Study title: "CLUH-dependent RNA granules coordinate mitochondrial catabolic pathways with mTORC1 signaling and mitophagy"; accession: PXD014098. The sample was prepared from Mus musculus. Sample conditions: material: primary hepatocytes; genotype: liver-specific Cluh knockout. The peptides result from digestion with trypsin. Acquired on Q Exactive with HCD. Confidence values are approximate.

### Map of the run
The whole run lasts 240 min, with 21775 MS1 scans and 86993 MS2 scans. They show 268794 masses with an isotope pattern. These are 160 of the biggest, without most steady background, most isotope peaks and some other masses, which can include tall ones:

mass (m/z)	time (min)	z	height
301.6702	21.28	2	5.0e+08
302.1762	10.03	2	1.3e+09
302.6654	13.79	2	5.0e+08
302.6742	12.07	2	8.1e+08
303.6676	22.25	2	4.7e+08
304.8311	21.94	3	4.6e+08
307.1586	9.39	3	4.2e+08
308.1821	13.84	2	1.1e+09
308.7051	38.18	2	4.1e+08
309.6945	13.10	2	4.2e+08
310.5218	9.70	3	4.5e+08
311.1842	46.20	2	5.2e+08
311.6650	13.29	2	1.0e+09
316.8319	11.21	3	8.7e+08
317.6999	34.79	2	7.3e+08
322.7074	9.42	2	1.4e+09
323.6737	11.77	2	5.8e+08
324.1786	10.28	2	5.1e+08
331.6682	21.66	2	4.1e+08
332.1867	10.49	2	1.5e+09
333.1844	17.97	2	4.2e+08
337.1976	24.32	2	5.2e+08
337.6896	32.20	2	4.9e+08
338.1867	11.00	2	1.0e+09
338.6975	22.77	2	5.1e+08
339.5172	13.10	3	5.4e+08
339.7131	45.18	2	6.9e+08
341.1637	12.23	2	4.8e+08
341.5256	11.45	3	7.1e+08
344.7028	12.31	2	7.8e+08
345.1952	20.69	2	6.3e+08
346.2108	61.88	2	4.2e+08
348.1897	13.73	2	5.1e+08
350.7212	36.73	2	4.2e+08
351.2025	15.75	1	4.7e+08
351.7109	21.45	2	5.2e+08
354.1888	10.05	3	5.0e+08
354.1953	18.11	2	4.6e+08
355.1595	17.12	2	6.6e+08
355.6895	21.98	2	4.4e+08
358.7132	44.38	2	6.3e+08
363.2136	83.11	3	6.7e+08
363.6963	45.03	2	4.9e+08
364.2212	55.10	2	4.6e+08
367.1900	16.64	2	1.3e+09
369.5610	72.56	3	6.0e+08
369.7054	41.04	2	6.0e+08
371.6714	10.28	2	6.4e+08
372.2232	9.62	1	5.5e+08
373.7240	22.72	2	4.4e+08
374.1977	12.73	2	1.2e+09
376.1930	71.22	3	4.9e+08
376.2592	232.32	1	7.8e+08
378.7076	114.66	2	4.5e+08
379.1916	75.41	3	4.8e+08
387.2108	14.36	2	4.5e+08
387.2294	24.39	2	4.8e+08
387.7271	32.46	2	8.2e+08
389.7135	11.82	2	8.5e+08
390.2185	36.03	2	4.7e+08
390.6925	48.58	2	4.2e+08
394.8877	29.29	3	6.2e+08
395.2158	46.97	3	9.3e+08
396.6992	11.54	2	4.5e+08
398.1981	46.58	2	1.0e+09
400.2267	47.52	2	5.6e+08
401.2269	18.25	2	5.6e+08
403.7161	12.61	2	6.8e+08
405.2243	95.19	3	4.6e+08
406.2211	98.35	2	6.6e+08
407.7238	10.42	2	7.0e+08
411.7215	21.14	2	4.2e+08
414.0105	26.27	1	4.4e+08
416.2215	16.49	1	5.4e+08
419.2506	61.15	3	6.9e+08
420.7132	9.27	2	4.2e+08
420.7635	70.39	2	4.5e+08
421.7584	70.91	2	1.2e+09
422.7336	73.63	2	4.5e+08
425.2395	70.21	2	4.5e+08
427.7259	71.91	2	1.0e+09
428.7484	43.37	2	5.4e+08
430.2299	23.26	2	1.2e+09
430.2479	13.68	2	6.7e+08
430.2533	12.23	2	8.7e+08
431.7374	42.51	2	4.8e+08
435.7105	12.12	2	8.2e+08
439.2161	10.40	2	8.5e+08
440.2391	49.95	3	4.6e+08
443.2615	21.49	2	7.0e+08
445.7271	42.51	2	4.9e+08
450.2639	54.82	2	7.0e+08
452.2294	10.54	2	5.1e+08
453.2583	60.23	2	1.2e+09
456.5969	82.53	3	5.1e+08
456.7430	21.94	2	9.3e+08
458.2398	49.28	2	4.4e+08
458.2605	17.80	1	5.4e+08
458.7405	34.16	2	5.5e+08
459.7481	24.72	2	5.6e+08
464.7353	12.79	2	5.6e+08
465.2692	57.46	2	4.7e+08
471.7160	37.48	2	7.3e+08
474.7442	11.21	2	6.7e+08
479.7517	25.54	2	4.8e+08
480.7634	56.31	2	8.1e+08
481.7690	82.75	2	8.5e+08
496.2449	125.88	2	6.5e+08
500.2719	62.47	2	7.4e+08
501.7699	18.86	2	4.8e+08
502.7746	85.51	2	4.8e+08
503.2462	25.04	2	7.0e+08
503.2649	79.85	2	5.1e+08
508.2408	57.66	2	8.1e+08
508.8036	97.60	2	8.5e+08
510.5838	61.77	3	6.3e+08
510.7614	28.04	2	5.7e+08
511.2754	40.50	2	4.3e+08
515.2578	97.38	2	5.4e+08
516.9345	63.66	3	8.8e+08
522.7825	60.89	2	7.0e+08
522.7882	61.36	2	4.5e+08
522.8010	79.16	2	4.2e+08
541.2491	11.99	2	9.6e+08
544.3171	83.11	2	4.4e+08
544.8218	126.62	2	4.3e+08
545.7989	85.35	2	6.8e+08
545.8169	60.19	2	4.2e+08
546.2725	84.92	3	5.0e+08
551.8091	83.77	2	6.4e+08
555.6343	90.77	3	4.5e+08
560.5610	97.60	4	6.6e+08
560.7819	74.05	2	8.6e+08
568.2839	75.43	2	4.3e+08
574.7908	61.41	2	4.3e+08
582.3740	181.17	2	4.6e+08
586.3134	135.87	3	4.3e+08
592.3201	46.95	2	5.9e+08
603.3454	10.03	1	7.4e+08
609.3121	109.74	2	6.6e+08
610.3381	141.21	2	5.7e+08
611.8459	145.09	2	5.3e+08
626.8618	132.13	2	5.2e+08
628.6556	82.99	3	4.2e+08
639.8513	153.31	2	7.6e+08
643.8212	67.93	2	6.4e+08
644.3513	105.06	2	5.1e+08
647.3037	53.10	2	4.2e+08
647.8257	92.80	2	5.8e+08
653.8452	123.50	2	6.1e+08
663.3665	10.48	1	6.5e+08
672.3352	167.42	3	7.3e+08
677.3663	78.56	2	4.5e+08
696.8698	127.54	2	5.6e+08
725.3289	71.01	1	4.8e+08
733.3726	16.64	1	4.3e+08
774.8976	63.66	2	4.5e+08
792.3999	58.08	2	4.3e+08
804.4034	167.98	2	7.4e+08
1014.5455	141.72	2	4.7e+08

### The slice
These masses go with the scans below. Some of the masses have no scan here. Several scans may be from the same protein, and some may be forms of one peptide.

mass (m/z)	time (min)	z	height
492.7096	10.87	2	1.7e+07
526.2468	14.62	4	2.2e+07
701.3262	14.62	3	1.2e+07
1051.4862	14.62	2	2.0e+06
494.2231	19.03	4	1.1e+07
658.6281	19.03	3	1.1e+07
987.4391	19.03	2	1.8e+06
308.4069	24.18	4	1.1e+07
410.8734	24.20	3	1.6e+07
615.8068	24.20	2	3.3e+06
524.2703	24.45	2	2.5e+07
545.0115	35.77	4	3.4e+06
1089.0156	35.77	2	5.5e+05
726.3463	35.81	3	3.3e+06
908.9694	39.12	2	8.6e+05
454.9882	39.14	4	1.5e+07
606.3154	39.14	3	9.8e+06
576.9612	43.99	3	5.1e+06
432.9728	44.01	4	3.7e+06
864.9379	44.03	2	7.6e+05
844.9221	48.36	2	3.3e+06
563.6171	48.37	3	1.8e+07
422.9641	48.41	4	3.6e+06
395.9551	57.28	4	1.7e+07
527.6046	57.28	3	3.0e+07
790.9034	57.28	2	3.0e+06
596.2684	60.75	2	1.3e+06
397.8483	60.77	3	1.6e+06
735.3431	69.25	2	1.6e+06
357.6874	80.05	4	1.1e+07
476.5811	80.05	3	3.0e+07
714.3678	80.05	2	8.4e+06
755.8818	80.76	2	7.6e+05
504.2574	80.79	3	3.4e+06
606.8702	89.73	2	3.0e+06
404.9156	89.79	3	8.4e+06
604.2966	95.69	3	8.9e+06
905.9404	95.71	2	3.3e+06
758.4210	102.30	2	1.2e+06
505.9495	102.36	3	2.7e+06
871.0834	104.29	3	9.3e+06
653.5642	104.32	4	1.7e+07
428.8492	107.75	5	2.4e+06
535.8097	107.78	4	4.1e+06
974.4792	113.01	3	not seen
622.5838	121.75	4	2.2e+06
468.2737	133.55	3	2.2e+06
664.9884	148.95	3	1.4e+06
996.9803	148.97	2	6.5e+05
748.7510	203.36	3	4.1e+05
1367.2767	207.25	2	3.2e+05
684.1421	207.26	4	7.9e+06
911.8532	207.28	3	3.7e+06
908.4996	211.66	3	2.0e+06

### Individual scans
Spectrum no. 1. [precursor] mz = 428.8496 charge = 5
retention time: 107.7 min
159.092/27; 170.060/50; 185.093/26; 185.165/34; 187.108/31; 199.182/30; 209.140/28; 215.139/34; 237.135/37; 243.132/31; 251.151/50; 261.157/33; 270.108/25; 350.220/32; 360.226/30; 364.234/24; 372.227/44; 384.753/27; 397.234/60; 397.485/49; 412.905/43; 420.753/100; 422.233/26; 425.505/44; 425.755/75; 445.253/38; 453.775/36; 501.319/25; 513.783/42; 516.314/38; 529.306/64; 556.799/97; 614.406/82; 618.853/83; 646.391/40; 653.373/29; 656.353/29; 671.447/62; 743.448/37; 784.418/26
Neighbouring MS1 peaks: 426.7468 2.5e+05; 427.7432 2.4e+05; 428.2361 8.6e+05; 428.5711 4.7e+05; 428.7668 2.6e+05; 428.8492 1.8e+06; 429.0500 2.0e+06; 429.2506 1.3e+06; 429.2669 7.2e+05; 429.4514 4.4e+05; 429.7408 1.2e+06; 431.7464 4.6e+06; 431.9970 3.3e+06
Labelled peaks: y2+ (261.16), y3+ (360.23), y5+ (516.31), y6+ (653.37), y8++ (445.25), y9++ (513.78), y11++ (618.85), y11+++ (412.91), y14+++ (529.31), int(LHV) (350.22), int(ILH) (364.23)
Rank 1: NDVILHVLPLHHVHGVVNK 0.90

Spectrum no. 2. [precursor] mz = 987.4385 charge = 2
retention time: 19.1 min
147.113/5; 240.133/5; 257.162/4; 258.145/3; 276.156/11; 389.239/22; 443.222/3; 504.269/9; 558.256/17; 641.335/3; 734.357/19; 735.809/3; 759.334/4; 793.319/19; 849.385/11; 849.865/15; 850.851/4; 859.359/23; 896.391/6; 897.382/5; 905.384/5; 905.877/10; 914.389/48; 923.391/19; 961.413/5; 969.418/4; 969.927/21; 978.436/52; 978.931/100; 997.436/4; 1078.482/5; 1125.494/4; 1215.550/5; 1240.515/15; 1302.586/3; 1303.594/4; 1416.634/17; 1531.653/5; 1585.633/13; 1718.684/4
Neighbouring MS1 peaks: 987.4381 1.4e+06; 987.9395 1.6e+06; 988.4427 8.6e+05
Labelled peaks: y1+ (147.11), y2+ (276.16), y3+ (389.24), y4+ (504.27), y6+ (734.36), y7+ (849.39), y9+ (1078.48), y10+ (1215.55), y11+ (1302.59), y12+ (1416.63), y13+ (1531.65), y15++ (859.36), y16++ (923.39), b2+ (257.16), b4+ (443.22), b5+ (558.26), b7+ (759.33), b8+ (896.39), b9+ (997.44), b10+ (1125.49), b11+ (1240.52), b13++ (735.81), b14+ (1585.63), b14++ (793.32), b15++ (849.87), b16++ (914.39), y2-H2O+ (258.15), y15-NH3++ (850.85), b2-NH3+ (240.13), b16-H2O++ (905.38), b16-NH3++ (905.88), precursor-H2O++ (978.44), precursor-NH3++ (978.93), y11+ iso1 (1303.59)
Rank 1: KQGEDNSHTQDTEDLEK 0.99

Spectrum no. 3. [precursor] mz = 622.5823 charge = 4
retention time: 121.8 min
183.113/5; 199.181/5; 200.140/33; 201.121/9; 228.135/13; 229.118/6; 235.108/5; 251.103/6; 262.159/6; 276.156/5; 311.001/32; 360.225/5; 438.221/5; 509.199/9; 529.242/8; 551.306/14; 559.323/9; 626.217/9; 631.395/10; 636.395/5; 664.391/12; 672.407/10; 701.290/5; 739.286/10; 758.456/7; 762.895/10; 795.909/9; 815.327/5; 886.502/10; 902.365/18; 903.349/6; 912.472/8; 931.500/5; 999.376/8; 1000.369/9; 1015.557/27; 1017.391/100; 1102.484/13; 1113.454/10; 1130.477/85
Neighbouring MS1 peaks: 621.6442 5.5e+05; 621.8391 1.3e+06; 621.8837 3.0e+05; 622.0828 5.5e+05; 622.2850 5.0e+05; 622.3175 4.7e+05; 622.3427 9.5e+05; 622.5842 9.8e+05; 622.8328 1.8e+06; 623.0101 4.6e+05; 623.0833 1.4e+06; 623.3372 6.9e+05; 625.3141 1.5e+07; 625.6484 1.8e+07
Labelled peaks: y5+ (631.40), y14++ (762.90), y17++ (912.47), b4+ (438.22), b5+ (551.31), b5++ (276.16), b6+ (664.39), a6+ (636.40)
Rank 1: RGHSLLPTTPEAHTDGSVPVFIR 0.60 / another sequence or form 0.40

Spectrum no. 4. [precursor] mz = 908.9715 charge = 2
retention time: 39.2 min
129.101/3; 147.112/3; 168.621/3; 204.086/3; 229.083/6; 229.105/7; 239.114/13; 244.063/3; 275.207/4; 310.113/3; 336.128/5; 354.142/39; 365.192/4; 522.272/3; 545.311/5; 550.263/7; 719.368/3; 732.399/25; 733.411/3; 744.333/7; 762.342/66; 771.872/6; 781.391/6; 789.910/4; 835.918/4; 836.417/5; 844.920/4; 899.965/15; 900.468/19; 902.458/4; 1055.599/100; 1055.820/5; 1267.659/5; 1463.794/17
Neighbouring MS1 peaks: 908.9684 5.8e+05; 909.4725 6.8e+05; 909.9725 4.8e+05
Labelled peaks: y1+ (147.11), y2+ (275.21), y9+ (1055.60), y11+ (1267.66), y13+ (1463.79), y13++ (732.40), y14++ (789.91), b2+ (239.11), b3+ (354.14), b5+ (550.26), b7+ (762.34), b14++ (771.87), b15++ (835.92), y1-H2O+ (129.10), y14-NH3++ (781.39), b3-H2O+ (336.13), b7-H2O+ (744.33), precursor-H2O++ (899.97), precursor-NH3++ (900.47), b15++ iso1 (836.42)
Rank 1: HTDPVPDPRAVNQDKK 0.90

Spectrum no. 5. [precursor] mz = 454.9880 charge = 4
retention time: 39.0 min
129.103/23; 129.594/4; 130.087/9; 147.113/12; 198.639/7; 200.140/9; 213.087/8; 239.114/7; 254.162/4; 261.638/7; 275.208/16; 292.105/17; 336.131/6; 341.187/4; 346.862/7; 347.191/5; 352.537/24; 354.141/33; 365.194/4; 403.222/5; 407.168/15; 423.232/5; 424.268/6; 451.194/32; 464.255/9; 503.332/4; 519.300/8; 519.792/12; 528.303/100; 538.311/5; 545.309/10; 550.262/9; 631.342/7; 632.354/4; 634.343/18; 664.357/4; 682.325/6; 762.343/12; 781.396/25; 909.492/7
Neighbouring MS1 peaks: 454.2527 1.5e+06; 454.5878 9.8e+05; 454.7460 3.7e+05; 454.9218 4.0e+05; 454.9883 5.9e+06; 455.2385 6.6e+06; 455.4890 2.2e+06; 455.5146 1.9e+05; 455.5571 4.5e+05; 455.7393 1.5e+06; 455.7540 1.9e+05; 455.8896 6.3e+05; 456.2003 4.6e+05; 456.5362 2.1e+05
Same neutral mass as scan 4, in a different charge state and at about the same time. Shared peaks include scan 4's b2+, b3+, b5+, b7+, y1+ and y2+.
Labelled peaks: y1+ (147.11), y2+ (275.21), y9++ (528.30), y9+++ (352.54), y11++ (634.34), y11+++ (423.23), b2+ (239.11), b3+ (354.14), b4+ (451.19), b5+ (550.26), b7+ (762.34), y1-H2O+ (129.10), y1-NH3+ (130.09), y2-NH3++ (129.59), y9-H2O++ (519.30), y9-NH3++ (519.79), y14-NH3++ (781.40), b3-H2O+ (336.13), int(DP) (213.09), int(PR) (254.16), int(PRAV) (424.27), int(PRAVN) (538.31)
Rank 1: HTDPVPDPRAVNQDKK 0.90

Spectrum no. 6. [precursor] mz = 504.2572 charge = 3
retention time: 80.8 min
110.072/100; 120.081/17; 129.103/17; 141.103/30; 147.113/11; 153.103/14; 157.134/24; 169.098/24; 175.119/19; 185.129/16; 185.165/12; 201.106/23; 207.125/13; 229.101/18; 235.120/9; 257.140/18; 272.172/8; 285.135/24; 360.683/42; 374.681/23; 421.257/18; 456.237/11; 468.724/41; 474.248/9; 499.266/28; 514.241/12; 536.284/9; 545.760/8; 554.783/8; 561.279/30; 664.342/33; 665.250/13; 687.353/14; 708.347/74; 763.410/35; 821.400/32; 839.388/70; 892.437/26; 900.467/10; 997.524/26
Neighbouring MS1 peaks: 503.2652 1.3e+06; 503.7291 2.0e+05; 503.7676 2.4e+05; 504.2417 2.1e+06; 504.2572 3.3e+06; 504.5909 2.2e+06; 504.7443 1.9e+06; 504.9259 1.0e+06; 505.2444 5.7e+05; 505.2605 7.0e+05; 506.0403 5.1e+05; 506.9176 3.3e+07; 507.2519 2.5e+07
Labelled peaks: y1+ (175.12), y3+ (421.26), y4+ (536.28), y5+ (664.34), y6+ (763.41), y7+ (900.47), y8+ (997.52), y8++ (499.27), y11++ (687.35), b2+ (285.14), b4+ (514.24), b6++ (374.68), b9++ (545.76), y9-NH3++ (554.78), a2+ (257.14), int(PH-CO) (207.13), int(PH) (235.12), immonium H (110.07), immonium F (120.08)
Rank 1: HFTQPHVQDFVR 0.99

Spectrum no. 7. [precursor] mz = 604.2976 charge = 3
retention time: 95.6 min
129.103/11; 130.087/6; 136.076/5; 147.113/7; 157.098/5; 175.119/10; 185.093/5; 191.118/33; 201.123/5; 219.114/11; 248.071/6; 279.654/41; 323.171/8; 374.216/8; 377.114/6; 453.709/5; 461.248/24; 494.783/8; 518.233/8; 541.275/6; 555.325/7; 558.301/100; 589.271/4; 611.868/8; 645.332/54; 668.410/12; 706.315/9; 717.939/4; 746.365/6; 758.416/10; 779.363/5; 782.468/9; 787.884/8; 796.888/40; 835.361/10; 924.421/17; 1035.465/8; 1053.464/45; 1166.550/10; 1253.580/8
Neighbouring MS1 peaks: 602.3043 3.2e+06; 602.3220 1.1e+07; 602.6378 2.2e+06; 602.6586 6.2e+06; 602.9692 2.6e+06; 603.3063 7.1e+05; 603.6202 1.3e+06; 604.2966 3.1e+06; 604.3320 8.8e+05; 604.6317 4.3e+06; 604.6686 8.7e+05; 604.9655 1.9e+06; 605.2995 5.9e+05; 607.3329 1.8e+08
Labelled peaks: y1+ (175.12), y3+ (374.22), y4+ (461.25), y5+ (558.30), y5++ (279.65), y6+ (645.33), y6++ (323.17), y7+ (758.42), y13++ (746.37), y14++ (796.89), b2+ (219.11), b8+ (924.42), b9+ (1053.46), b10+ (1166.55), b11+ (1253.58), y5-NH3+ (541.28), y14-H2O++ (787.88), b8-H2O++ (453.71), b9-H2O+ (1035.47), b9-H2O++ (518.23), a2+ (191.12), int(SP-CO) (157.10), int(SP) (185.09), int(LS) (201.12)
Rank 1: AFTGREFDELSPSAQR 0.99

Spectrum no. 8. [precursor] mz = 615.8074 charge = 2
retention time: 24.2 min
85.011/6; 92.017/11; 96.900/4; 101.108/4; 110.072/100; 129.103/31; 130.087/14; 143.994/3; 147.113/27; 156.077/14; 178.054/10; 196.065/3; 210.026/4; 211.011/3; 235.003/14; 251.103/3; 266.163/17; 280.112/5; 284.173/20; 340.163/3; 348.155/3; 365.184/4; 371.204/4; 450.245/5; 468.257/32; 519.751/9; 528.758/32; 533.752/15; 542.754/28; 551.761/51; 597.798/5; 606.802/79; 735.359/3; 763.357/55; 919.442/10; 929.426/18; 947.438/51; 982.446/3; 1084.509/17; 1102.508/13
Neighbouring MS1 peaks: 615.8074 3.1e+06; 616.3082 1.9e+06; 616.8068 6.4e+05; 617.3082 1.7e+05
Labelled peaks: y1+ (147.11), y2+ (284.17), y3+ (371.20), y4+ (468.26), b6+ (763.36), b8+ (947.44), b9+ (1084.51), b9++ (542.75), y1-H2O+ (129.10), y1-NH3+ (130.09), y2-H2O+ (266.16), y4-H2O+ (450.25), b8-H2O+ (929.43), b9-H2O++ (533.75), a2+ (280.11), a6+ (735.36), a8+ (919.44), precursor-H2O++ (606.80), immonium K (101.11), immonium H (110.07)
Rank 1: C(cam)FARVEPSHK 0.90

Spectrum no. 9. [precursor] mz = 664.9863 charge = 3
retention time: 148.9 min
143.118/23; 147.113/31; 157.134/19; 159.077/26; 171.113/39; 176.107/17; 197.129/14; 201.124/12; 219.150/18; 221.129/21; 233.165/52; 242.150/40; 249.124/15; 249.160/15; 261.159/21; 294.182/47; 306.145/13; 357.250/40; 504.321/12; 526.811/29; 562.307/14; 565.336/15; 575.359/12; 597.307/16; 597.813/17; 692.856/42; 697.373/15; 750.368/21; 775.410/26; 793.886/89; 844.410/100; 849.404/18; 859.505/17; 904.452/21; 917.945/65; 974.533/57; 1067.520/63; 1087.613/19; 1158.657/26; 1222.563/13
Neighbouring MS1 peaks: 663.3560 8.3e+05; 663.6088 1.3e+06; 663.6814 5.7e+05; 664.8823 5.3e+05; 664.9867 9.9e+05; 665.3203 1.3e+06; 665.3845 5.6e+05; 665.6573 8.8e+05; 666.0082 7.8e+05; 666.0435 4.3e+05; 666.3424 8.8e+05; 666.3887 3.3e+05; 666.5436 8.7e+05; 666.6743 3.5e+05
Labelled peaks: y1+ (147.11), y2+ (294.18), y3++ (197.13), y5+ (565.34), y12++ (692.86), y13++ (750.37), y14++ (793.89), y15++ (844.41), y16++ (917.95), b2+ (159.08), b3+ (306.15), int(AV-CO) (143.12), int(AV) (171.11), int(FT-CO) (221.13), int(FT) (249.12)
Rank 1: SAFTSDGWFRTGDTAVFK 0.99

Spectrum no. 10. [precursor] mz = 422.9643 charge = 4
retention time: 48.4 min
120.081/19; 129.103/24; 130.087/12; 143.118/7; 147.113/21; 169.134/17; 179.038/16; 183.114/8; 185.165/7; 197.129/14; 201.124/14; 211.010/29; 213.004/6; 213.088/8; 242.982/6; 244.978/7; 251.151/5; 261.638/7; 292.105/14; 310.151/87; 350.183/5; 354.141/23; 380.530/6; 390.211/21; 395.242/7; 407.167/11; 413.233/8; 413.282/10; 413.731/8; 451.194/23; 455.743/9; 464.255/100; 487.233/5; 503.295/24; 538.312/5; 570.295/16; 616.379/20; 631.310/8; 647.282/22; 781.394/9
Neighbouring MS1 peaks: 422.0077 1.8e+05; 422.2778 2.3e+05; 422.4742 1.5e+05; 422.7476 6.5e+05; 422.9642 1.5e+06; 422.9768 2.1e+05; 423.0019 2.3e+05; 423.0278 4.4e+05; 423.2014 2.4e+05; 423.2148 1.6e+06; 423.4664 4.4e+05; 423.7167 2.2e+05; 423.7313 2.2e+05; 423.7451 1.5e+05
Against scan 5, this peptide measures about 128.09 Da lighter. Recurring here: that scan's b3+, b4+ and y1+. Shifted by that mass, divided by the ion's charge: scan 5's y9++ to 464.26 (y8++ here), y11++ to 570.30 (y10++ here), y11+++ to 380.53 (y10+++ here).
Labelled peaks: y1+ (147.11), y8++ (464.26), y10++ (570.30), y10+++ (380.53), b3+ (354.14), b4+ (451.19), y1-H2O+ (129.10), y1-NH3+ (130.09), y8-NH3++ (455.74), int(PRAVN) (538.31)
Rank 1: HTDPVPDPRAVNQDK 0.90

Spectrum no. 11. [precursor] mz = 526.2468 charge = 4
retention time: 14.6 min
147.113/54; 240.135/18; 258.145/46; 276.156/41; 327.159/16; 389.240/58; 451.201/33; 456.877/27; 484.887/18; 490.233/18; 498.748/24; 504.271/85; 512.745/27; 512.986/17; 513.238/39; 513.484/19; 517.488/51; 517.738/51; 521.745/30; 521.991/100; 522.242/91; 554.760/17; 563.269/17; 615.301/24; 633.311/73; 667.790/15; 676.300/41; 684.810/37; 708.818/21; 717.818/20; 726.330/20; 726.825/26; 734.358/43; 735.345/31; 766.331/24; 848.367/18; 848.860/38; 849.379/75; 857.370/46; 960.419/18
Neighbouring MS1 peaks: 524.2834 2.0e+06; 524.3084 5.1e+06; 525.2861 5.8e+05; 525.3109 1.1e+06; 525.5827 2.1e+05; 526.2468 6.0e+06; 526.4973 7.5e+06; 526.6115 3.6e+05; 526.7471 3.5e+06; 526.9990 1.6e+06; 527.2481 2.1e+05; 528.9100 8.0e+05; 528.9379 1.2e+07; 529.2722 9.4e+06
Relative to scan 2, the neutral mass is about 128.10 Da heavier. The peaks in common include that scan's y1+, y2+, y3+, y4+, y6+ and y7+. Shifted by that mass, divided by the ion's charge: scan 2's b14++ to 857.37 (b15++ here).
Labelled peaks: y1+ (147.11), y2+ (276.16), y3+ (389.24), y4+ (504.27), y5+ (633.31), y6+ (734.36), y7+ (849.38), y12++ (708.82), y13++ (766.33), b9++ (512.75), b10++ (563.27), b12++ (684.81), b12+++ (456.88), b15++ (857.37), y2-H2O+ (258.15), y5-H2O+ (615.30), y8-NH3+ (960.42), b10-NH3++ (554.76), b12-NH3++ (676.30), b13-H2O++ (726.33), b13-NH3++ (726.83), b15-H2O++ (848.37), b15-NH3++ (848.86), precursor-H2O++++ (521.75), precursor-NH3++++ (521.99), precursor-NH3++++ iso1 (522.24)
Rank 1: KKQGEDNSHTQDTEDLEK 0.99

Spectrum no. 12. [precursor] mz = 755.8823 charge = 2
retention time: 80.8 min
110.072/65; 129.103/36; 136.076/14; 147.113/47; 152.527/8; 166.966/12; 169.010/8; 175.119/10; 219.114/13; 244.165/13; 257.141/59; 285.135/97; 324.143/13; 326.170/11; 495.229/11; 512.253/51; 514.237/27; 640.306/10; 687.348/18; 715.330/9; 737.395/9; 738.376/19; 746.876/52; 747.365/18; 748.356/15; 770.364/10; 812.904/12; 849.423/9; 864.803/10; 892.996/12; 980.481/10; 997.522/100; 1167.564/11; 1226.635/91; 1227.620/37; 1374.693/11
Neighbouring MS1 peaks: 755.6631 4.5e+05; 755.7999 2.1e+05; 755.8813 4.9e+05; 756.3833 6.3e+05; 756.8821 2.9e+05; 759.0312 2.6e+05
The same neutral mass as scan 6, in a different charge state and at about the same time. Shared peaks include that scan's b2+, b4+, y1+, y8+ and y11++.
Labelled peaks: y1+ (175.12), y8+ (997.52), y10+ (1226.64), y11++ (687.35), b2+ (285.14), b4+ (514.24), b6+ (748.36), y8-NH3+ (980.48), a2+ (257.14), precursor-H2O++ (746.88), precursor-NH3++ (747.37), immonium H (110.07)
Rank 1: HFTQPHVQDFVR 0.90

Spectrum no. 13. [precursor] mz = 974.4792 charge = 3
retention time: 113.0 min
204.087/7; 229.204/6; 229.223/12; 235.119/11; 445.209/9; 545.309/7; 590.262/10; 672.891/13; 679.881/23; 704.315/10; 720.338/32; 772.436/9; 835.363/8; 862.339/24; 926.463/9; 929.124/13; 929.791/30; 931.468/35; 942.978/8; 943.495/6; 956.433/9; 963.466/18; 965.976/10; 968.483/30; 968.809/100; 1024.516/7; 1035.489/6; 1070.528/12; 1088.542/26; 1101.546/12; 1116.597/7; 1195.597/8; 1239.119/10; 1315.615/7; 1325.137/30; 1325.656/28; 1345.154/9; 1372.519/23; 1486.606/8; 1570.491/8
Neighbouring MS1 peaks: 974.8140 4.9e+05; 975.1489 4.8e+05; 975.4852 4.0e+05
Labelled peaks: y7+ (720.34), y8+ (835.36), y10+ (1035.49), y17++ (931.47), y19++ (1024.52), y20++ (1088.54), y22++ (1195.60), y23++ (1239.12), y25++ (1325.14), y26+++ (926.46), b5+ (445.21), b21++ (1101.55), y18-H2O++ (965.98), precursor-H2O+++ (968.48), precursor-NH3+++ (968.81)
Rank 1: SGKGDSTLQVSSRLNENLTVN(deam)GGGWSEK 0.90

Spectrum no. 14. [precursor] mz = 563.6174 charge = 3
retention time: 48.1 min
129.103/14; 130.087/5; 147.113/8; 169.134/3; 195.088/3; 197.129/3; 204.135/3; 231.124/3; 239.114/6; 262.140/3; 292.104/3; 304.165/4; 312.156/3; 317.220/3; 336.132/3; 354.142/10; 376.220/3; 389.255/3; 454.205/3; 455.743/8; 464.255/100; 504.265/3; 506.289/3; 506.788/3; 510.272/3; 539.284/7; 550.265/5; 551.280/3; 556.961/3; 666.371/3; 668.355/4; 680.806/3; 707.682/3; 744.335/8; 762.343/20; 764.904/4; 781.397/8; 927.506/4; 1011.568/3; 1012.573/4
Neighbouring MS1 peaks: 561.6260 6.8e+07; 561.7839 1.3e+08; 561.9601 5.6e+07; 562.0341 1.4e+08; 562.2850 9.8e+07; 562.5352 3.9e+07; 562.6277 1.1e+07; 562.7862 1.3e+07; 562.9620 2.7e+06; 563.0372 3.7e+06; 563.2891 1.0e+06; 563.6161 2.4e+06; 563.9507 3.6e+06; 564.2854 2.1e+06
Same neutral mass as scan 10, in a different charge state and at about the same time. Recurring here: scan 10's b3+, y1+ and y8++.
Labelled peaks: y1+ (147.11), y2+ (262.14), y8+ (927.51), y8++ (464.26), y12++ (668.36), b2+ (239.11), b3+ (354.14), b5+ (550.27), b7+ (762.34), y1-H2O+ (129.10), y1-NH3+ (130.09), y8-NH3++ (455.74), b3-H2O+ (336.13), b7-H2O+ (744.34), int(PV-CO) (169.13), int(PV) (197.13), int(DPV) (312.16), int(PRAVNQ) (666.37)
Rank 1: HTDPVPDPRAVNQDK 0.90

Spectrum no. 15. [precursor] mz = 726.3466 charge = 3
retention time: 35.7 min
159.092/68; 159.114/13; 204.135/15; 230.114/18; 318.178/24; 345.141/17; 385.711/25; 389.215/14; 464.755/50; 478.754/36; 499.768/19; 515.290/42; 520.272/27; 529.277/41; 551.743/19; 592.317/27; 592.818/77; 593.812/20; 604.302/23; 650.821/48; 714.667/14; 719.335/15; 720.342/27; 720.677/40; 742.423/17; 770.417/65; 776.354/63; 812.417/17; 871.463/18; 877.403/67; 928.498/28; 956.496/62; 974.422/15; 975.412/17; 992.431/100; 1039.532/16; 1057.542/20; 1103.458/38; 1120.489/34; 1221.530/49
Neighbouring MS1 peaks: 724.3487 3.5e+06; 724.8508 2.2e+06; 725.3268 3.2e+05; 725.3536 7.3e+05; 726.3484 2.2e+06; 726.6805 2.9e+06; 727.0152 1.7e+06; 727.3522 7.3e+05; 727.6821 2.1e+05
Labelled peaks: y2+ (204.14), y3+ (318.18), y4+ (389.22), y6+ (604.30), y7+ (719.34), y8+ (776.35), y9+ (877.40), y10+ (992.43), y11+ (1120.49), y12+ (1221.53), b4+ (515.29), b7+ (770.42), b7++ (385.71), b8+ (956.50), b8++ (478.75), b9+ (1057.54), b9++ (529.28), b11++ (650.82), y10-H2O+ (974.42), y10-NH3+ (975.41), y11-NH3+ (1103.46), y11-H2O++ (551.74), b9-H2O+ (1039.53), b9-H2O++ (520.27), a7+ (742.42), a8+ (928.50), precursor-H2O+++ (720.34), precursor-NH3+++ (720.68), int(TQ) (230.11), int(TQD) (345.14), immonium W (159.09)
Rank 1: RKTEPSAWTQDTGDTNANGK 0.99

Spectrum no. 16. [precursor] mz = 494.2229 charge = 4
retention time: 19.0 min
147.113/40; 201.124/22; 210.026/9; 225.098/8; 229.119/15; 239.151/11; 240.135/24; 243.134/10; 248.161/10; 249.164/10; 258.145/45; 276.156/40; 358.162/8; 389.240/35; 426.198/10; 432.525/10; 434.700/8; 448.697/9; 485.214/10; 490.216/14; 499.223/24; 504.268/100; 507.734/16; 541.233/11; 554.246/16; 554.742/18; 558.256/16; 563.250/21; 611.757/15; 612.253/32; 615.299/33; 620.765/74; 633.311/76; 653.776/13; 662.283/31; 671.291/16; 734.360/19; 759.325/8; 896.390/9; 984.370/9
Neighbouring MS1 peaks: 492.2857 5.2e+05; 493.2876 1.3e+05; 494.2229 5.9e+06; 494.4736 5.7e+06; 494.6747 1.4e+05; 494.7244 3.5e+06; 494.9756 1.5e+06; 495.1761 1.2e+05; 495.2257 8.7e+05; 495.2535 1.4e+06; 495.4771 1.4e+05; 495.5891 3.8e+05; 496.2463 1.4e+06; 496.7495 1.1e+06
The same neutral mass as scan 2, in a different charge state and at about the same time. Shared peaks include scan 2's b5+, b7+, b8+, y1+, y2+, y3+, y4+ and y6+.
Labelled peaks: y1+ (147.11), y2+ (276.16), y3+ (389.24), y4+ (504.27), y5+ (633.31), y6+ (734.36), b5+ (558.26), b7+ (759.33), b8+ (896.39), b8++ (448.70), b9++ (499.22), b10++ (563.25), b11++ (620.77), b12++ (671.29), y2-H2O+ (258.15), y5-H2O+ (615.30), b2-H2O+ (239.15), b2-NH3+ (240.14), b4-NH3+ (426.20), b5-NH3+ (541.23), b9-H2O++ (490.22), b10-NH3++ (554.74), b11-H2O++ (611.76), b11-NH3++ (612.25), b12-H2O++ (662.28), int(DL-CO) (201.12), int(SH) (225.10), int(DL) (229.12), int(LE) (243.13), int(EDL) (358.16)
Rank 1: KQGEDNSHTQDTEDLEK 0.99

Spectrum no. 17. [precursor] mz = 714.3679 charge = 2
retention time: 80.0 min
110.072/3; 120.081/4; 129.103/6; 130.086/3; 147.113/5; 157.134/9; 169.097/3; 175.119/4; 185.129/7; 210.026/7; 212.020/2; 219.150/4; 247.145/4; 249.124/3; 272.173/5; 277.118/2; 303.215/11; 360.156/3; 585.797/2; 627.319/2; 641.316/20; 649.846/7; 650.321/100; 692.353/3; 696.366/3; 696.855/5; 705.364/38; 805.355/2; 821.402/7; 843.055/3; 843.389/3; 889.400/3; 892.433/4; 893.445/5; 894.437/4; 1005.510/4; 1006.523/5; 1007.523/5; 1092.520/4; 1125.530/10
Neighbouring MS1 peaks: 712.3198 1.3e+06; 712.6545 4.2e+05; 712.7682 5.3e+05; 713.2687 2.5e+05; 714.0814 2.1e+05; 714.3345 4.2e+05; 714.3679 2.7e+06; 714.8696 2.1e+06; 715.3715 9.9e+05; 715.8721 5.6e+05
Labelled peaks: y1+ (147.11), y2+ (303.22), y10++ (649.85), b2+ (277.12), b9+ (1125.53), b10++ (641.32), y1-H2O+ (129.10), y1-NH3+ (130.09), b3-H2O+ (360.16), a2+ (249.12), precursor-H2O++ (705.36), immonium F (120.08)
Rank 1: EFTLEFSRDRK 0.90

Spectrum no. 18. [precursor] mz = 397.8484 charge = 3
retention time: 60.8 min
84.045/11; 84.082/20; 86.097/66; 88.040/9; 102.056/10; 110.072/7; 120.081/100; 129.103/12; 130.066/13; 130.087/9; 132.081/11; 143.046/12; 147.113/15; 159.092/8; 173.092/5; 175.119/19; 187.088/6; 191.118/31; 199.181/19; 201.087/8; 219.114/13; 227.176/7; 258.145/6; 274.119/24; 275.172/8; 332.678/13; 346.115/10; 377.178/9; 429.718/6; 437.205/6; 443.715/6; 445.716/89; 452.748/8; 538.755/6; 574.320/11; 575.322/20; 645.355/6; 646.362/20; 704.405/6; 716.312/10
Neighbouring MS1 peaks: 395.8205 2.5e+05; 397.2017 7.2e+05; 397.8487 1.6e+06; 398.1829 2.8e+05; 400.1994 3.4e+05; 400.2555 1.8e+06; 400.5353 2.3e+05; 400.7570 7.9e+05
Labelled peaks: y1+ (175.12), y3+ (377.18), y7++ (445.72), y8++ (538.76), y7-NH3++ (437.21), a1+ (88.04), a2+ (274.12), immonium W (159.09)
Rank 1: DWGRNWSDR 0.98

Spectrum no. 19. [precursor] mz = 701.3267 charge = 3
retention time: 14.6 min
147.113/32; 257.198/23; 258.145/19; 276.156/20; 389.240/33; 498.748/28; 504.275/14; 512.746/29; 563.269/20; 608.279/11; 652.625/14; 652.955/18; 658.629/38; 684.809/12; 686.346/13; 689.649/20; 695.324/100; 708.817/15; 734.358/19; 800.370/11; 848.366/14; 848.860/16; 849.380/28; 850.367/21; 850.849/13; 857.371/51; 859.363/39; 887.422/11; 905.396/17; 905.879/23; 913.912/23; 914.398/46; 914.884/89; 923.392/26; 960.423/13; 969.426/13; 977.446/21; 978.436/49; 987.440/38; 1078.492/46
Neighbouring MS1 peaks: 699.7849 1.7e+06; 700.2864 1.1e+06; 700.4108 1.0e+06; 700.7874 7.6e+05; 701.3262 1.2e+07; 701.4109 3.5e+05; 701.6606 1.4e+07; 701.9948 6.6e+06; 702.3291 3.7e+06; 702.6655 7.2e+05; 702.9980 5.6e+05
Same neutral mass as scan 11, in a different charge state and at about the same time. Recurring here: that scan's b12++, b15++, y1+, y2+, y3+, y6+, y7+ and y12++.
Labelled peaks: y1+ (147.11), y2+ (276.16), y3+ (389.24), y6+ (734.36), y7+ (849.38), y8+ (977.45), y9+ (1078.49), y10++ (608.28), y12++ (708.82), y15++ (859.36), y16++ (923.39), y17++ (987.44), y17+++ (658.63), b2+ (257.20), b6+ (686.35), b8+ (887.42), b9++ (512.75), b10++ (563.27), b12++ (684.81), b15++ (857.37), b16++ (913.91), b17++ (978.44), y2-H2O+ (258.15), y8-NH3+ (960.42), y15-NH3++ (850.85), y16-NH3++ (914.88), b15-H2O++ (848.37), b15-NH3++ (848.86), b16-NH3++ (905.40), b17-H2O++ (969.43), precursor-H2O+++ (695.32)
Rank 1: KKQGEDNSHTQDTEDLEK 0.99

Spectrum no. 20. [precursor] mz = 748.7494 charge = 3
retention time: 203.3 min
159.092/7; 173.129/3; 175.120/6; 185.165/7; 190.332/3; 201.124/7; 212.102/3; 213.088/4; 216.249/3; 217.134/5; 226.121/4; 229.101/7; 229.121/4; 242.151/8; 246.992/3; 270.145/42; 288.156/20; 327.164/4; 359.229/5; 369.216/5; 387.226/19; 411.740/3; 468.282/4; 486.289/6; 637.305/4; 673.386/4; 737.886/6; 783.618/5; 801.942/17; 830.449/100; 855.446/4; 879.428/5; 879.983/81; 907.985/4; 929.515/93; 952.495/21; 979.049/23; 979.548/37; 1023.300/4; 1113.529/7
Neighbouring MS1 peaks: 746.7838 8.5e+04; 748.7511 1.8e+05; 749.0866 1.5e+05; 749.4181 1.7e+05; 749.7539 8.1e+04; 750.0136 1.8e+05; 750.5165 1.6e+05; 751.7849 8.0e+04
Labelled peaks: y1+ (175.12), y11++ (673.39), y13++ (801.94), y14++ (830.45), y15++ (879.98), y16++ (929.52), y17++ (979.05), b3+ (288.16), b4+ (387.23), b5+ (486.29), b3-H2O+ (270.15), b4-H2O+ (369.22), b5-H2O+ (468.28), a4+ (359.23), int(SL-CO) (173.13), int(SL) (201.12), y17++ iso1 (979.55)
Rank 1: SSLVVVGQEYLERLSPLAQR 0.90

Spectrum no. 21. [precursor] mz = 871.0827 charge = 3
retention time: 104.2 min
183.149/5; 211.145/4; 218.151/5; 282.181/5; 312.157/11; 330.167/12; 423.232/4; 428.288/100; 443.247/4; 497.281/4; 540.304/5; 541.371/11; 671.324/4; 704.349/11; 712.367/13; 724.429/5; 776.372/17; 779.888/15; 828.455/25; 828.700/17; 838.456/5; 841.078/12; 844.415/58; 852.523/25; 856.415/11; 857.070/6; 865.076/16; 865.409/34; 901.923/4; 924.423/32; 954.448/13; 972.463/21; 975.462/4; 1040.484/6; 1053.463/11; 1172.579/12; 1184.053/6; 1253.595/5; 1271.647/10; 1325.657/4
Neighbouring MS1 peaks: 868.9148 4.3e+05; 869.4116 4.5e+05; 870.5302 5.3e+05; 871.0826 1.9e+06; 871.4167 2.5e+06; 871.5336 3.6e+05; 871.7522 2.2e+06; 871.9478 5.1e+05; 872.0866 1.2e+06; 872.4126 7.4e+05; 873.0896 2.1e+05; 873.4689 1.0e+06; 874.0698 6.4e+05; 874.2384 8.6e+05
Relative to scan 7, the neutral mass is about 800.36 Da heavier. Shared peaks include that scan's b8+, b9+ and b11+. Moved by the same mass: scan 7's y1+ to 975.46 (y8+ here).
Labelled peaks: y6+ (704.35), y8+ (975.46), y14++ (779.89), y15++ (844.42), y16++ (901.92), b8+ (924.42), b9+ (1053.46), b11+ (1253.60), b17++ (954.45), y12-NH3++ (671.32), precursor-H2O+++ (865.08), precursor-NH3+++ (865.41), int(ELS-H2O) (312.16), int(ELS) (330.17)
Rank 1: AFTGREFDELSPSAQRDAC(cam)LNAR 0.90

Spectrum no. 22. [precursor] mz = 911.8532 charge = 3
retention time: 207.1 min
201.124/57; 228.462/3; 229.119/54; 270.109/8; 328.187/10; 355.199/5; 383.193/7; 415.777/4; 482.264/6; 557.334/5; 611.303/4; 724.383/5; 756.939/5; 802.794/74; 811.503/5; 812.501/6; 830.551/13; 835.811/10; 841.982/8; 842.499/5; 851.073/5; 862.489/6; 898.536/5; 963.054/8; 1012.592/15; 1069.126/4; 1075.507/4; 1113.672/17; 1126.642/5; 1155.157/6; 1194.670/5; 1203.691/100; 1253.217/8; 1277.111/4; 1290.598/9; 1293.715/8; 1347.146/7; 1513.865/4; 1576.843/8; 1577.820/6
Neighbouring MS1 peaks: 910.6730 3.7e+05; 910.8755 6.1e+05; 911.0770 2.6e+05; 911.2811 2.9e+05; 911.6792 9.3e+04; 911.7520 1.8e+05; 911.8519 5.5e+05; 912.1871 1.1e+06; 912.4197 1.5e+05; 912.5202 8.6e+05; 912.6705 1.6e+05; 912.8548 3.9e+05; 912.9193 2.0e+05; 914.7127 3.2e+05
Labelled peaks: y7+ (830.55), y7++ (415.78), y10+ (1113.67), y10++ (557.33), y14++ (756.94), y16++ (841.98), y17++ (898.54), y18++ (963.05), y19++ (1012.59), y20++ (1069.13), y21++ (1126.64), y22++ (1155.16), y23++ (1203.69), y23+++ (802.79), y24++ (1253.22), y24+++ (835.81), b2+ (229.12), b3+ (328.19), b5+ (482.26), y23-H2O++ (1194.67), a2+ (201.12), int(PGD) (270.11), int(PGDI) (383.19), int(PGDIVE) (611.30)
Rank 1: DIVPGDIVEIAVGDKVPADIRLTSIK 0.90

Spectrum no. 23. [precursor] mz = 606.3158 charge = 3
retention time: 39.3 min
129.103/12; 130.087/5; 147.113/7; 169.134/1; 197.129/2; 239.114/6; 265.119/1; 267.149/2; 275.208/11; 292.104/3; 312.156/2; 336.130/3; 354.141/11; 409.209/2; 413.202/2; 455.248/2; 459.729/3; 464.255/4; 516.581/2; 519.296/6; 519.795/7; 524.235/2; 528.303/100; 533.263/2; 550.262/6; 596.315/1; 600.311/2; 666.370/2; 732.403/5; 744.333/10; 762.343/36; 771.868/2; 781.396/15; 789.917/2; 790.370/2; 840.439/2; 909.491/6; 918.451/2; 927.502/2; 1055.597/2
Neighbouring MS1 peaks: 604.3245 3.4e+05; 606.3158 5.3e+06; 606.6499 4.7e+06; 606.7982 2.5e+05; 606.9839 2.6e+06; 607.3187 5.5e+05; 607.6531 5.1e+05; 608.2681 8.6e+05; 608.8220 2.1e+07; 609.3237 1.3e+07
The same neutral mass as scan 5, at another charge and at about the same time. The peaks in common include scan 5's b2+, b3+, b5+, b7+, y1+, y2+ and y9++.
Labelled peaks: y1+ (147.11), y2+ (275.21), y9+ (1055.60), y9++ (528.30), y13++ (732.40), y14++ (789.92), y15++ (840.44), b2+ (239.11), b3+ (354.14), b5+ (550.26), b7+ (762.34), b14++ (771.87), y1-H2O+ (129.10), y1-NH3+ (130.09), y9-H2O++ (519.30), y14-NH3++ (781.40), b3-H2O+ (336.13), b7-H2O+ (744.33), precursor-H2O+++ (600.31), int(PV-CO) (169.13), int(PV) (197.13), int(DPV) (312.16), int(DPVP) (409.21), int(TDPV) (413.20), int(PRAVNQ) (666.37), y9-H2O++ iso1 (519.80)
Rank 1: HTDPVPDPRAVNQDKK 0.90

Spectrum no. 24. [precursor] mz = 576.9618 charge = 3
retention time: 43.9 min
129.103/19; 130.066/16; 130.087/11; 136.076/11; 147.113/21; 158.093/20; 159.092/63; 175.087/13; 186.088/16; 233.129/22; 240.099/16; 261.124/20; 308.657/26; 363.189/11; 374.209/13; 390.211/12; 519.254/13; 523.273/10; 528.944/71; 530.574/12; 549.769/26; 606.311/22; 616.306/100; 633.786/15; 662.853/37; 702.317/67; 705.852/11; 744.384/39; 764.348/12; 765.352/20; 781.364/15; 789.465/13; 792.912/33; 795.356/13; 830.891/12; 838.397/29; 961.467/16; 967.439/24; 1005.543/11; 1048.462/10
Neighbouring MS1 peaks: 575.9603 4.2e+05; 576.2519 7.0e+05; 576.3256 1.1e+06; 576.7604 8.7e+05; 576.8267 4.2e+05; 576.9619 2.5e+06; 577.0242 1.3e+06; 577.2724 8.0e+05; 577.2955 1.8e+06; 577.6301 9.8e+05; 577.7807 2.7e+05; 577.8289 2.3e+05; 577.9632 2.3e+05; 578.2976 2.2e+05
Labelled peaks: y1+ (147.11), y9+ (961.47), y10++ (549.77), y11++ (606.31), y12++ (662.85), y13++ (744.38), y14++ (792.91), y14+++ (528.94), y1-H2O+ (129.10), y1-NH3+ (130.09), int(PYI) (374.21), immonium Y (136.08)
Rank 1: GSPYIIHAEGNERGTK 0.90

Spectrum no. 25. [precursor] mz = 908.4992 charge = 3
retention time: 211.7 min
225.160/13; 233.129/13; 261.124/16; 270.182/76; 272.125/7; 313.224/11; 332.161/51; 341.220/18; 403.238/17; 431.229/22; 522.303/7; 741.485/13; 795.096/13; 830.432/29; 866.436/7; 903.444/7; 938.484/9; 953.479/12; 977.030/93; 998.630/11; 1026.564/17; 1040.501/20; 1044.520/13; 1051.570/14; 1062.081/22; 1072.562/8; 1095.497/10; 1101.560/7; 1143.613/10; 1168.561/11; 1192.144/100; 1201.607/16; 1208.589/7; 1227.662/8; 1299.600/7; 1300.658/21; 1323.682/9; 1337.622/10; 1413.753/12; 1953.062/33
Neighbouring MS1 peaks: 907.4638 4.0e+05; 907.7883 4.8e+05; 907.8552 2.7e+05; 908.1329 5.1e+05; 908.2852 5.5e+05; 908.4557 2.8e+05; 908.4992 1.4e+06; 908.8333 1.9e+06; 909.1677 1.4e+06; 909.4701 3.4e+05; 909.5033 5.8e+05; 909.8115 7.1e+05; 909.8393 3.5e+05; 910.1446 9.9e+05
Labelled peaks: y7+ (830.43), y9+ (1072.56), y10+ (1201.61), y11+ (1300.66), y12+ (1413.75), y17+ (1953.06), y17++ (977.03), y18++ (1026.56), y19++ (1062.08), y20++ (1143.61), y21++ (1192.14), y22++ (1227.66), b3+ (270.18), b4+ (341.22), a4+ (313.22), int(PY-CO) (233.13), int(PY) (261.12), int(APY) (332.16), int(PYAV) (431.23)
Rank 1: GVLAPYAVPSELLLVEEIPRNQMGK 0.90
Further peaks fit a co-eluting peptide: VDIDDHTDLAIEYEVSAVPTVLAIK, 3+, precursor 909.48. Ions: y7+ (741.49), y10+ (998.63), b10+ (1095.50), b11+ (1208.59), b12+ (1337.62)

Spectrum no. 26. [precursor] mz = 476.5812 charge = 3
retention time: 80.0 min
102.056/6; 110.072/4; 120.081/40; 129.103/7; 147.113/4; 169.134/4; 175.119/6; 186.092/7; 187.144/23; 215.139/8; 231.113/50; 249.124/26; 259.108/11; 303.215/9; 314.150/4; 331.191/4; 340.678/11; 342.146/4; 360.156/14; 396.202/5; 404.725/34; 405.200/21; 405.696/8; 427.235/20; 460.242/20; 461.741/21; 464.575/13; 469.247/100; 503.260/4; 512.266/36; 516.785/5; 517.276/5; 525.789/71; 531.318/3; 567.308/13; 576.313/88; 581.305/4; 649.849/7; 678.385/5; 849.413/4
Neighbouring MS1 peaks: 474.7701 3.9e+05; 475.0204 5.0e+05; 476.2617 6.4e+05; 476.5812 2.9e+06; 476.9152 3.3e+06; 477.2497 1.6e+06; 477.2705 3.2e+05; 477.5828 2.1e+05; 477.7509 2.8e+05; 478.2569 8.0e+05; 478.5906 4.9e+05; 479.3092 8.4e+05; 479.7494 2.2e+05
Same neutral mass as scan 17, in a different charge state and at about the same time. The peaks in common include scan 17's y1+, y2+ and y10++.
Labelled peaks: y1+ (147.11), y2+ (303.22), y5++ (331.19), y6++ (404.73), y7++ (469.25), y8++ (525.79), y9++ (576.31), y10++ (649.85), y1-H2O+ (129.10), y7-H2O++ (460.24), y8-H2O++ (516.79), y8-NH3++ (517.28), y9-H2O++ (567.31), b2-H2O+ (259.11), b3-H2O+ (360.16), a1+ (102.06), a2+ (249.12), int(TL-CO) (187.14), int(TL) (215.14), immonium F (120.08)
Rank 1: EFTLEFSRDRK 0.99

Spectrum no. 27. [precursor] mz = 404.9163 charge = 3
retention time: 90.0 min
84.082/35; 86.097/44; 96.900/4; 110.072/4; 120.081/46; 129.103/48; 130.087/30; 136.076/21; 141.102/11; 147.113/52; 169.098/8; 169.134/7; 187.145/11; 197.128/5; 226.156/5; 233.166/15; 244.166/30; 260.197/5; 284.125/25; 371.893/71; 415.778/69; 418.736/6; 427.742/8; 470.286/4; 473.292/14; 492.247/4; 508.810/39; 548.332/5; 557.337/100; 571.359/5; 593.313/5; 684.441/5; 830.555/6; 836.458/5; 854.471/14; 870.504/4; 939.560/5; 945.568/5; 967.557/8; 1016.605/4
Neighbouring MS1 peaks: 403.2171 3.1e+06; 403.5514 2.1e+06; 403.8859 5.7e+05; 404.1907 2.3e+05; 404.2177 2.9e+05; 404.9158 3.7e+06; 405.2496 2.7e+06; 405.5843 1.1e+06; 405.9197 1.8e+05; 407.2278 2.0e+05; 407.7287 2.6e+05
Against scan 22, this peptide measures about 1520.81 Da lighter. Shared peaks include scan 22's y7+, y7++ and y10++.
Labelled peaks: y1+ (147.11), y2+ (260.20), y7+ (830.56), y7++ (415.78), y8+ (945.57), y8++ (473.29), y9+ (1016.61), y9++ (508.81), y10++ (557.34), y10+++ (371.89), b2+ (197.13), y1-H2O+ (129.10), y1-NH3+ (130.09), y10-H2O++ (548.33), a2+ (169.13), int(PA-CO) (141.10), int(PA) (169.10), int(PAD) (284.13), immonium K-NH3 (84.08), immonium L/I (86.10)
Rank 1: VPADIRLTSIK 0.99

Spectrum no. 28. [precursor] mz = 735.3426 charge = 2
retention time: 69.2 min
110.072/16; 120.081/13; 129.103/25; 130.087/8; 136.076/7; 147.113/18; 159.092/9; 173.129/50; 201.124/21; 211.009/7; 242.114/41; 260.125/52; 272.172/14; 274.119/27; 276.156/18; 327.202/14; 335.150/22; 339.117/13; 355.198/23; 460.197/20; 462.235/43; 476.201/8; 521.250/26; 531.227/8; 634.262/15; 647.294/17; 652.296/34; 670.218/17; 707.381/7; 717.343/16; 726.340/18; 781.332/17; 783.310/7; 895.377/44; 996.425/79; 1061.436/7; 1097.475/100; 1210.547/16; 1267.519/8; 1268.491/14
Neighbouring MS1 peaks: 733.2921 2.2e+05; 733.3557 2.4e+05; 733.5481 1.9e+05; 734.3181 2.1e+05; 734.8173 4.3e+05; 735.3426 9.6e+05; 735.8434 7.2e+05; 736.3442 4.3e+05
Labelled peaks: y2+ (335.15), y4+ (521.25), y5+ (652.30), y6+ (781.33), y7+ (895.38), y8+ (996.43), y9+ (1097.48), y10+ (1210.55), b3+ (260.13), y11-H2O++ (647.29), b3-H2O+ (242.11), b4-H2O+ (355.20), precursor-H2O++ (726.34)
Rank 1: TGTLTTNQ(deam)MSVC(cam)R 0.98

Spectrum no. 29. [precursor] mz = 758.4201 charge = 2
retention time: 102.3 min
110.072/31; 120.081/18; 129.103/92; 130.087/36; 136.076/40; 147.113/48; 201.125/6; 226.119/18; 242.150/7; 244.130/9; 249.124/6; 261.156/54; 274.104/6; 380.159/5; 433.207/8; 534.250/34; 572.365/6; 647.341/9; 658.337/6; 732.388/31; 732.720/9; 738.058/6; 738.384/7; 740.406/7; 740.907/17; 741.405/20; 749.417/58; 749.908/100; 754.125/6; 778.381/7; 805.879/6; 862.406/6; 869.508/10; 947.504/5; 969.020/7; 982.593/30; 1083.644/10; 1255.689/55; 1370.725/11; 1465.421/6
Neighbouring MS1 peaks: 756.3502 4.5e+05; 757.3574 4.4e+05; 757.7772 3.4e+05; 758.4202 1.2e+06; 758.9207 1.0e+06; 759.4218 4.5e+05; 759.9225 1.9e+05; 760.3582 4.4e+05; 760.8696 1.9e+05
Labelled peaks: y1+ (147.11), y2+ (261.16), y4+ (433.21), y5+ (534.25), y6+ (647.34), y7+ (778.38), b8+ (869.51), b9+ (982.59), b10+ (1083.64), b12+ (1255.69), y1-H2O+ (129.10), y1-NH3+ (130.09), y2-NH3+ (244.13), precursor-H2O++ (749.42), precursor-NH3++ (749.91), int(AGI) (242.15), int(TGD) (274.10)
Rank 1: QAGIRVIMITGDNK 0.90

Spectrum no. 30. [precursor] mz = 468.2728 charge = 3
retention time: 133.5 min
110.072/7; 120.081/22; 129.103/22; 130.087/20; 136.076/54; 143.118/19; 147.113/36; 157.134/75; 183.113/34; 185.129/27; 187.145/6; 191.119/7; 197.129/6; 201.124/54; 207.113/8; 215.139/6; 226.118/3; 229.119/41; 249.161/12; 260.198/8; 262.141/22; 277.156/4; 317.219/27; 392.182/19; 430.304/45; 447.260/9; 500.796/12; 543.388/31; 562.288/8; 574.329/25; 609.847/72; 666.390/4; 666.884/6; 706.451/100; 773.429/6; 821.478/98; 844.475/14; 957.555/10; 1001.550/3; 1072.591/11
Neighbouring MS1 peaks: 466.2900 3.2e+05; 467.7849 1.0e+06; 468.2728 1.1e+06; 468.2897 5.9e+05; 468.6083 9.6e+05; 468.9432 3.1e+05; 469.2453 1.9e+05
Labelled peaks: y1+ (147.11), y2+ (262.14), y9++ (500.80), y10++ (574.33), y11++ (609.85), y12++ (666.39), b2+ (185.13), b8+ (844.48), y1-H2O+ (129.10), y1-NH3+ (130.09), a2+ (157.13), immonium F (120.08)
Rank 1: ALAFGDRIALIDK 0.99
Further peaks fit a co-eluting peptide: LDYILGLK, 2+, precursor 467.78. Ions: b2+ (229.12), y2+ (260.20), y3+ (317.22), b3+ (392.18), y4+ (430.30), y5+ (543.39), y6+ (706.45), y7+ (821.48)

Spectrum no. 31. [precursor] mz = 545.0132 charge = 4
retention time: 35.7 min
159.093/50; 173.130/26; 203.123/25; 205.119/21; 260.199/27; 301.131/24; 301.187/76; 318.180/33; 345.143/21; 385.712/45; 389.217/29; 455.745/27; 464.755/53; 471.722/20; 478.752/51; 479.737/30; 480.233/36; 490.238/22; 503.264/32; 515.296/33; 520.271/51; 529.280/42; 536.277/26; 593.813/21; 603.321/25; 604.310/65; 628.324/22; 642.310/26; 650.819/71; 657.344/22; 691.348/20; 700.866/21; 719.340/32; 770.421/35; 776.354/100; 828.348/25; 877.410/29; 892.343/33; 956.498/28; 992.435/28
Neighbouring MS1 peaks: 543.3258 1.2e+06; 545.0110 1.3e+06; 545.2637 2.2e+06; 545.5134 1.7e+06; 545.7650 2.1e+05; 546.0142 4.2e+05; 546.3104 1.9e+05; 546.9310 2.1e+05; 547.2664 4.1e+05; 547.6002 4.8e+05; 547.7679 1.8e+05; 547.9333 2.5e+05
The same neutral mass as scan 15, in a different charge state and at about the same time. The peaks in common include scan 15's b11++, y3+, y4+, y6+, y7+, y8+, y9+ and y10+.
Labelled peaks: y3+ (318.18), y4+ (389.22), y5+ (503.26), y6+ (604.31), y7+ (719.34), y8+ (776.35), y9+ (877.41), y10+ (992.44), b4+ (515.30), b7+ (770.42), b7++ (385.71), b8+ (956.50), b8++ (478.75), b9++ (529.28), b11++ (650.82), b9-H2O++ (520.27), b11-NH3++ (642.31), int(TQD) (345.14), immonium W (159.09)
Rank 1: RKTEPSAWTQDTGDTNANGK 0.99

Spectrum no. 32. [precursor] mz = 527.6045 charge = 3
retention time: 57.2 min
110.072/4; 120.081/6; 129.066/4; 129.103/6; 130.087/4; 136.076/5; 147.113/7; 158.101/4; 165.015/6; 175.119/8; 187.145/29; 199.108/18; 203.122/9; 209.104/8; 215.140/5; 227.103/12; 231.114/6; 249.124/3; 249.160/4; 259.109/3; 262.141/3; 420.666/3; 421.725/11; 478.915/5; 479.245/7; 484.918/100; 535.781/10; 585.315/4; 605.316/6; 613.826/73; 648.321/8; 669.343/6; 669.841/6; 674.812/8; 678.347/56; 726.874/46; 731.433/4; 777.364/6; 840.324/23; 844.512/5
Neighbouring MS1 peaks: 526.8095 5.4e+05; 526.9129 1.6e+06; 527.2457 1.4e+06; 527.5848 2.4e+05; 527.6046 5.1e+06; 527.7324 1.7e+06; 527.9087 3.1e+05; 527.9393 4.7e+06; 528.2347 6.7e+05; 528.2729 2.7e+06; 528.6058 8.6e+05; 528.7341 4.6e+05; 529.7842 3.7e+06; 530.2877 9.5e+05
Labelled peaks: y1+ (175.12), y6++ (421.73), y8++ (535.78), y9++ (585.32), y10++ (613.83), y11++ (678.35), y12++ (726.87), y12+++ (484.92), b2+ (129.07), y10-NH3++ (605.32), y11-H2O++ (669.34), y11-NH3++ (669.84), int(PE-CO) (199.11), int(PE) (227.10), immonium H (110.07)
Rank 1: GAPEGVIDRC(cam)THIR 0.99

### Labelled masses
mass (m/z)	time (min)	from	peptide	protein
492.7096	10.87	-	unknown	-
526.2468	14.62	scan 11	KKQGEDNSHTQDTEDLEK	Mtdh
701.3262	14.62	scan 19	KKQGEDNSHTQDTEDLEK	Mtdh
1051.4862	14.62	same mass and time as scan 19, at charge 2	KKQGEDNSHTQDTEDLEK	Mtdh
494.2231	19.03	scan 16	KQGEDNSHTQDTEDLEK	Mtdh
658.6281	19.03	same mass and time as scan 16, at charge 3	KQGEDNSHTQDTEDLEK	Mtdh
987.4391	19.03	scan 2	KQGEDNSHTQDTEDLEK	Mtdh
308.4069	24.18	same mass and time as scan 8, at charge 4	C(cam)FARVEPSHK	Atp2a2 (or a close relative)
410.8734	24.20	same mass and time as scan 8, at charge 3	C(cam)FARVEPSHK	Atp2a2 (or a close relative)
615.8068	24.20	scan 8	C(cam)FARVEPSHK	Atp2a2 (or a close relative)
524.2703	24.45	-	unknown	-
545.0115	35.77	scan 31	RKTEPSAWTQDTGDTNANGK	Mtdh
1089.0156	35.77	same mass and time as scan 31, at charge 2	RKTEPSAWTQDTGDTNANGK	Mtdh
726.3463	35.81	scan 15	RKTEPSAWTQDTGDTNANGK	Mtdh
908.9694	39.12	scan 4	HTDPVPDPRAVNQDKK	Atp2a2 (or a close relative)
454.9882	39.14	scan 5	HTDPVPDPRAVNQDKK	Atp2a2 (or a close relative)
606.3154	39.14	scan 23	HTDPVPDPRAVNQDKK	Atp2a2 (or a close relative)
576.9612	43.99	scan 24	GSPYIIHAEGNERGTK	Acsf3
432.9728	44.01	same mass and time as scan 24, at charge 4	GSPYIIHAEGNERGTK	Acsf3
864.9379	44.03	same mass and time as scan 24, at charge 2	GSPYIIHAEGNERGTK	Acsf3
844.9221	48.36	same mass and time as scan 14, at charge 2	HTDPVPDPRAVNQDK	Atp2a2 (or a close relative)
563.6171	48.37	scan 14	HTDPVPDPRAVNQDK	Atp2a2 (or a close relative)
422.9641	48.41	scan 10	HTDPVPDPRAVNQDK	Atp2a2 (or a close relative)
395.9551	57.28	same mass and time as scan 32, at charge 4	GAPEGVIDRC(cam)THIR	Atp2a2
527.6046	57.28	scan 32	GAPEGVIDRC(cam)THIR	Atp2a2
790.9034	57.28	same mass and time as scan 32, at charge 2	GAPEGVIDRC(cam)THIR	Atp2a2
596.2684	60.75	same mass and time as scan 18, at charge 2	DWGRNWSDR	Mtdh
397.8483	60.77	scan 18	DWGRNWSDR	Mtdh
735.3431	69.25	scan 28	TGTLTTNQ(deam)MSVC(cam)R	Atp2a2 (or a close relative)
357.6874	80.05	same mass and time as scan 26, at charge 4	EFTLEFSRDRK	Atp2a2 (or a close relative)
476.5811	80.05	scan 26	EFTLEFSRDRK	Atp2a2 (or a close relative)
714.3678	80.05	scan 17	EFTLEFSRDRK	Atp2a2 (or a close relative)
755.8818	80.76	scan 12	HFTQPHVQDFVR	Acsf3
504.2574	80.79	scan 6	HFTQPHVQDFVR	Acsf3
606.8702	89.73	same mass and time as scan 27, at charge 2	VPADIRLTSIK	Atp2a2
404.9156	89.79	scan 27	VPADIRLTSIK	Atp2a2
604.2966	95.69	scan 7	AFTGREFDELSPSAQR	Atp2a2
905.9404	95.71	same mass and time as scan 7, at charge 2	AFTGREFDELSPSAQR	Atp2a2
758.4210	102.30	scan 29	QAGIRVIMITGDNK	Atp2a2
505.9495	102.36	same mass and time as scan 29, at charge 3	QAGIRVIMITGDNK	Atp2a2
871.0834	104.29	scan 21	AFTGREFDELSPSAQRDAC(cam)LNAR	Atp2a2
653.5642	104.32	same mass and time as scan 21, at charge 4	AFTGREFDELSPSAQRDAC(cam)LNAR	Atp2a2
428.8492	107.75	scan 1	NDVILHVLPLHHVHGVVNK	Acsf3
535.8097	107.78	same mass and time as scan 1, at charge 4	NDVILHVLPLHHVHGVVNK	Acsf3
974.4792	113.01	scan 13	SGKGDSTLQVSSRLNENLTVN(deam)GGGWSEK	Mtdh
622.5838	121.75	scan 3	RGHSLLPTTPEAHTDGSVPVFIR (uncertain)	Acsf3, if the peptide is right
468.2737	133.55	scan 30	ALAFGDRIALIDK	Acsf3
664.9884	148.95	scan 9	SAFTSDGWFRTGDTAVFK	Acsf3
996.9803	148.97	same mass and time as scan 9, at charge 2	SAFTSDGWFRTGDTAVFK	Acsf3
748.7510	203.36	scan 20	SSLVVVGQEYLERLSPLAQR	Acsf3
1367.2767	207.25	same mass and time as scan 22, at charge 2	DIVPGDIVEIAVGDKVPADIRLTSIK	Atp2a2
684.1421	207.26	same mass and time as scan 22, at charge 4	DIVPGDIVEIAVGDKVPADIRLTSIK	Atp2a2
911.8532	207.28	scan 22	DIVPGDIVEIAVGDKVPADIRLTSIK	Atp2a2
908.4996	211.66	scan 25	GVLAPYAVPSELLLVEEIPRNQMGK	Acsf3

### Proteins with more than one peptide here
- Scans 1, 6, 9, 12, 20, 24, 25 and 30: 7 peptides of Malonate--CoA ligase ACSF3, mitochondrial (Acsf3, Q3URE1). These scans cover residues 50-62, 143-162, 235-253, 307-318, 396-411, 443-460 and 537-561 of its 583 residues. Scan 3 may belong here too.
- Scans 2, 11, 13, 15, 16, 18, 19 and 31: 5 peptides of Protein LYRIC (Mtdh, Q80WJ7). These scans cover residues 261-288, 312-340 and 447-464 of its 579 residues.
- Scans 4, 5, 7, 8, 10, 14, 17, 21, 22, 23, 26, 27, 28, 29 and 32: 11 peptides of Sarcoplasmic/endoplasmic reticulum calcium ATPase 2 (Atp2a2, O55143). These scans cover residues 144-169, 190-205, 353-365, 482-492, 515-528, 615-628 and 651-683 of its 1044 residues. 5 of the peptides could also come from a close relative.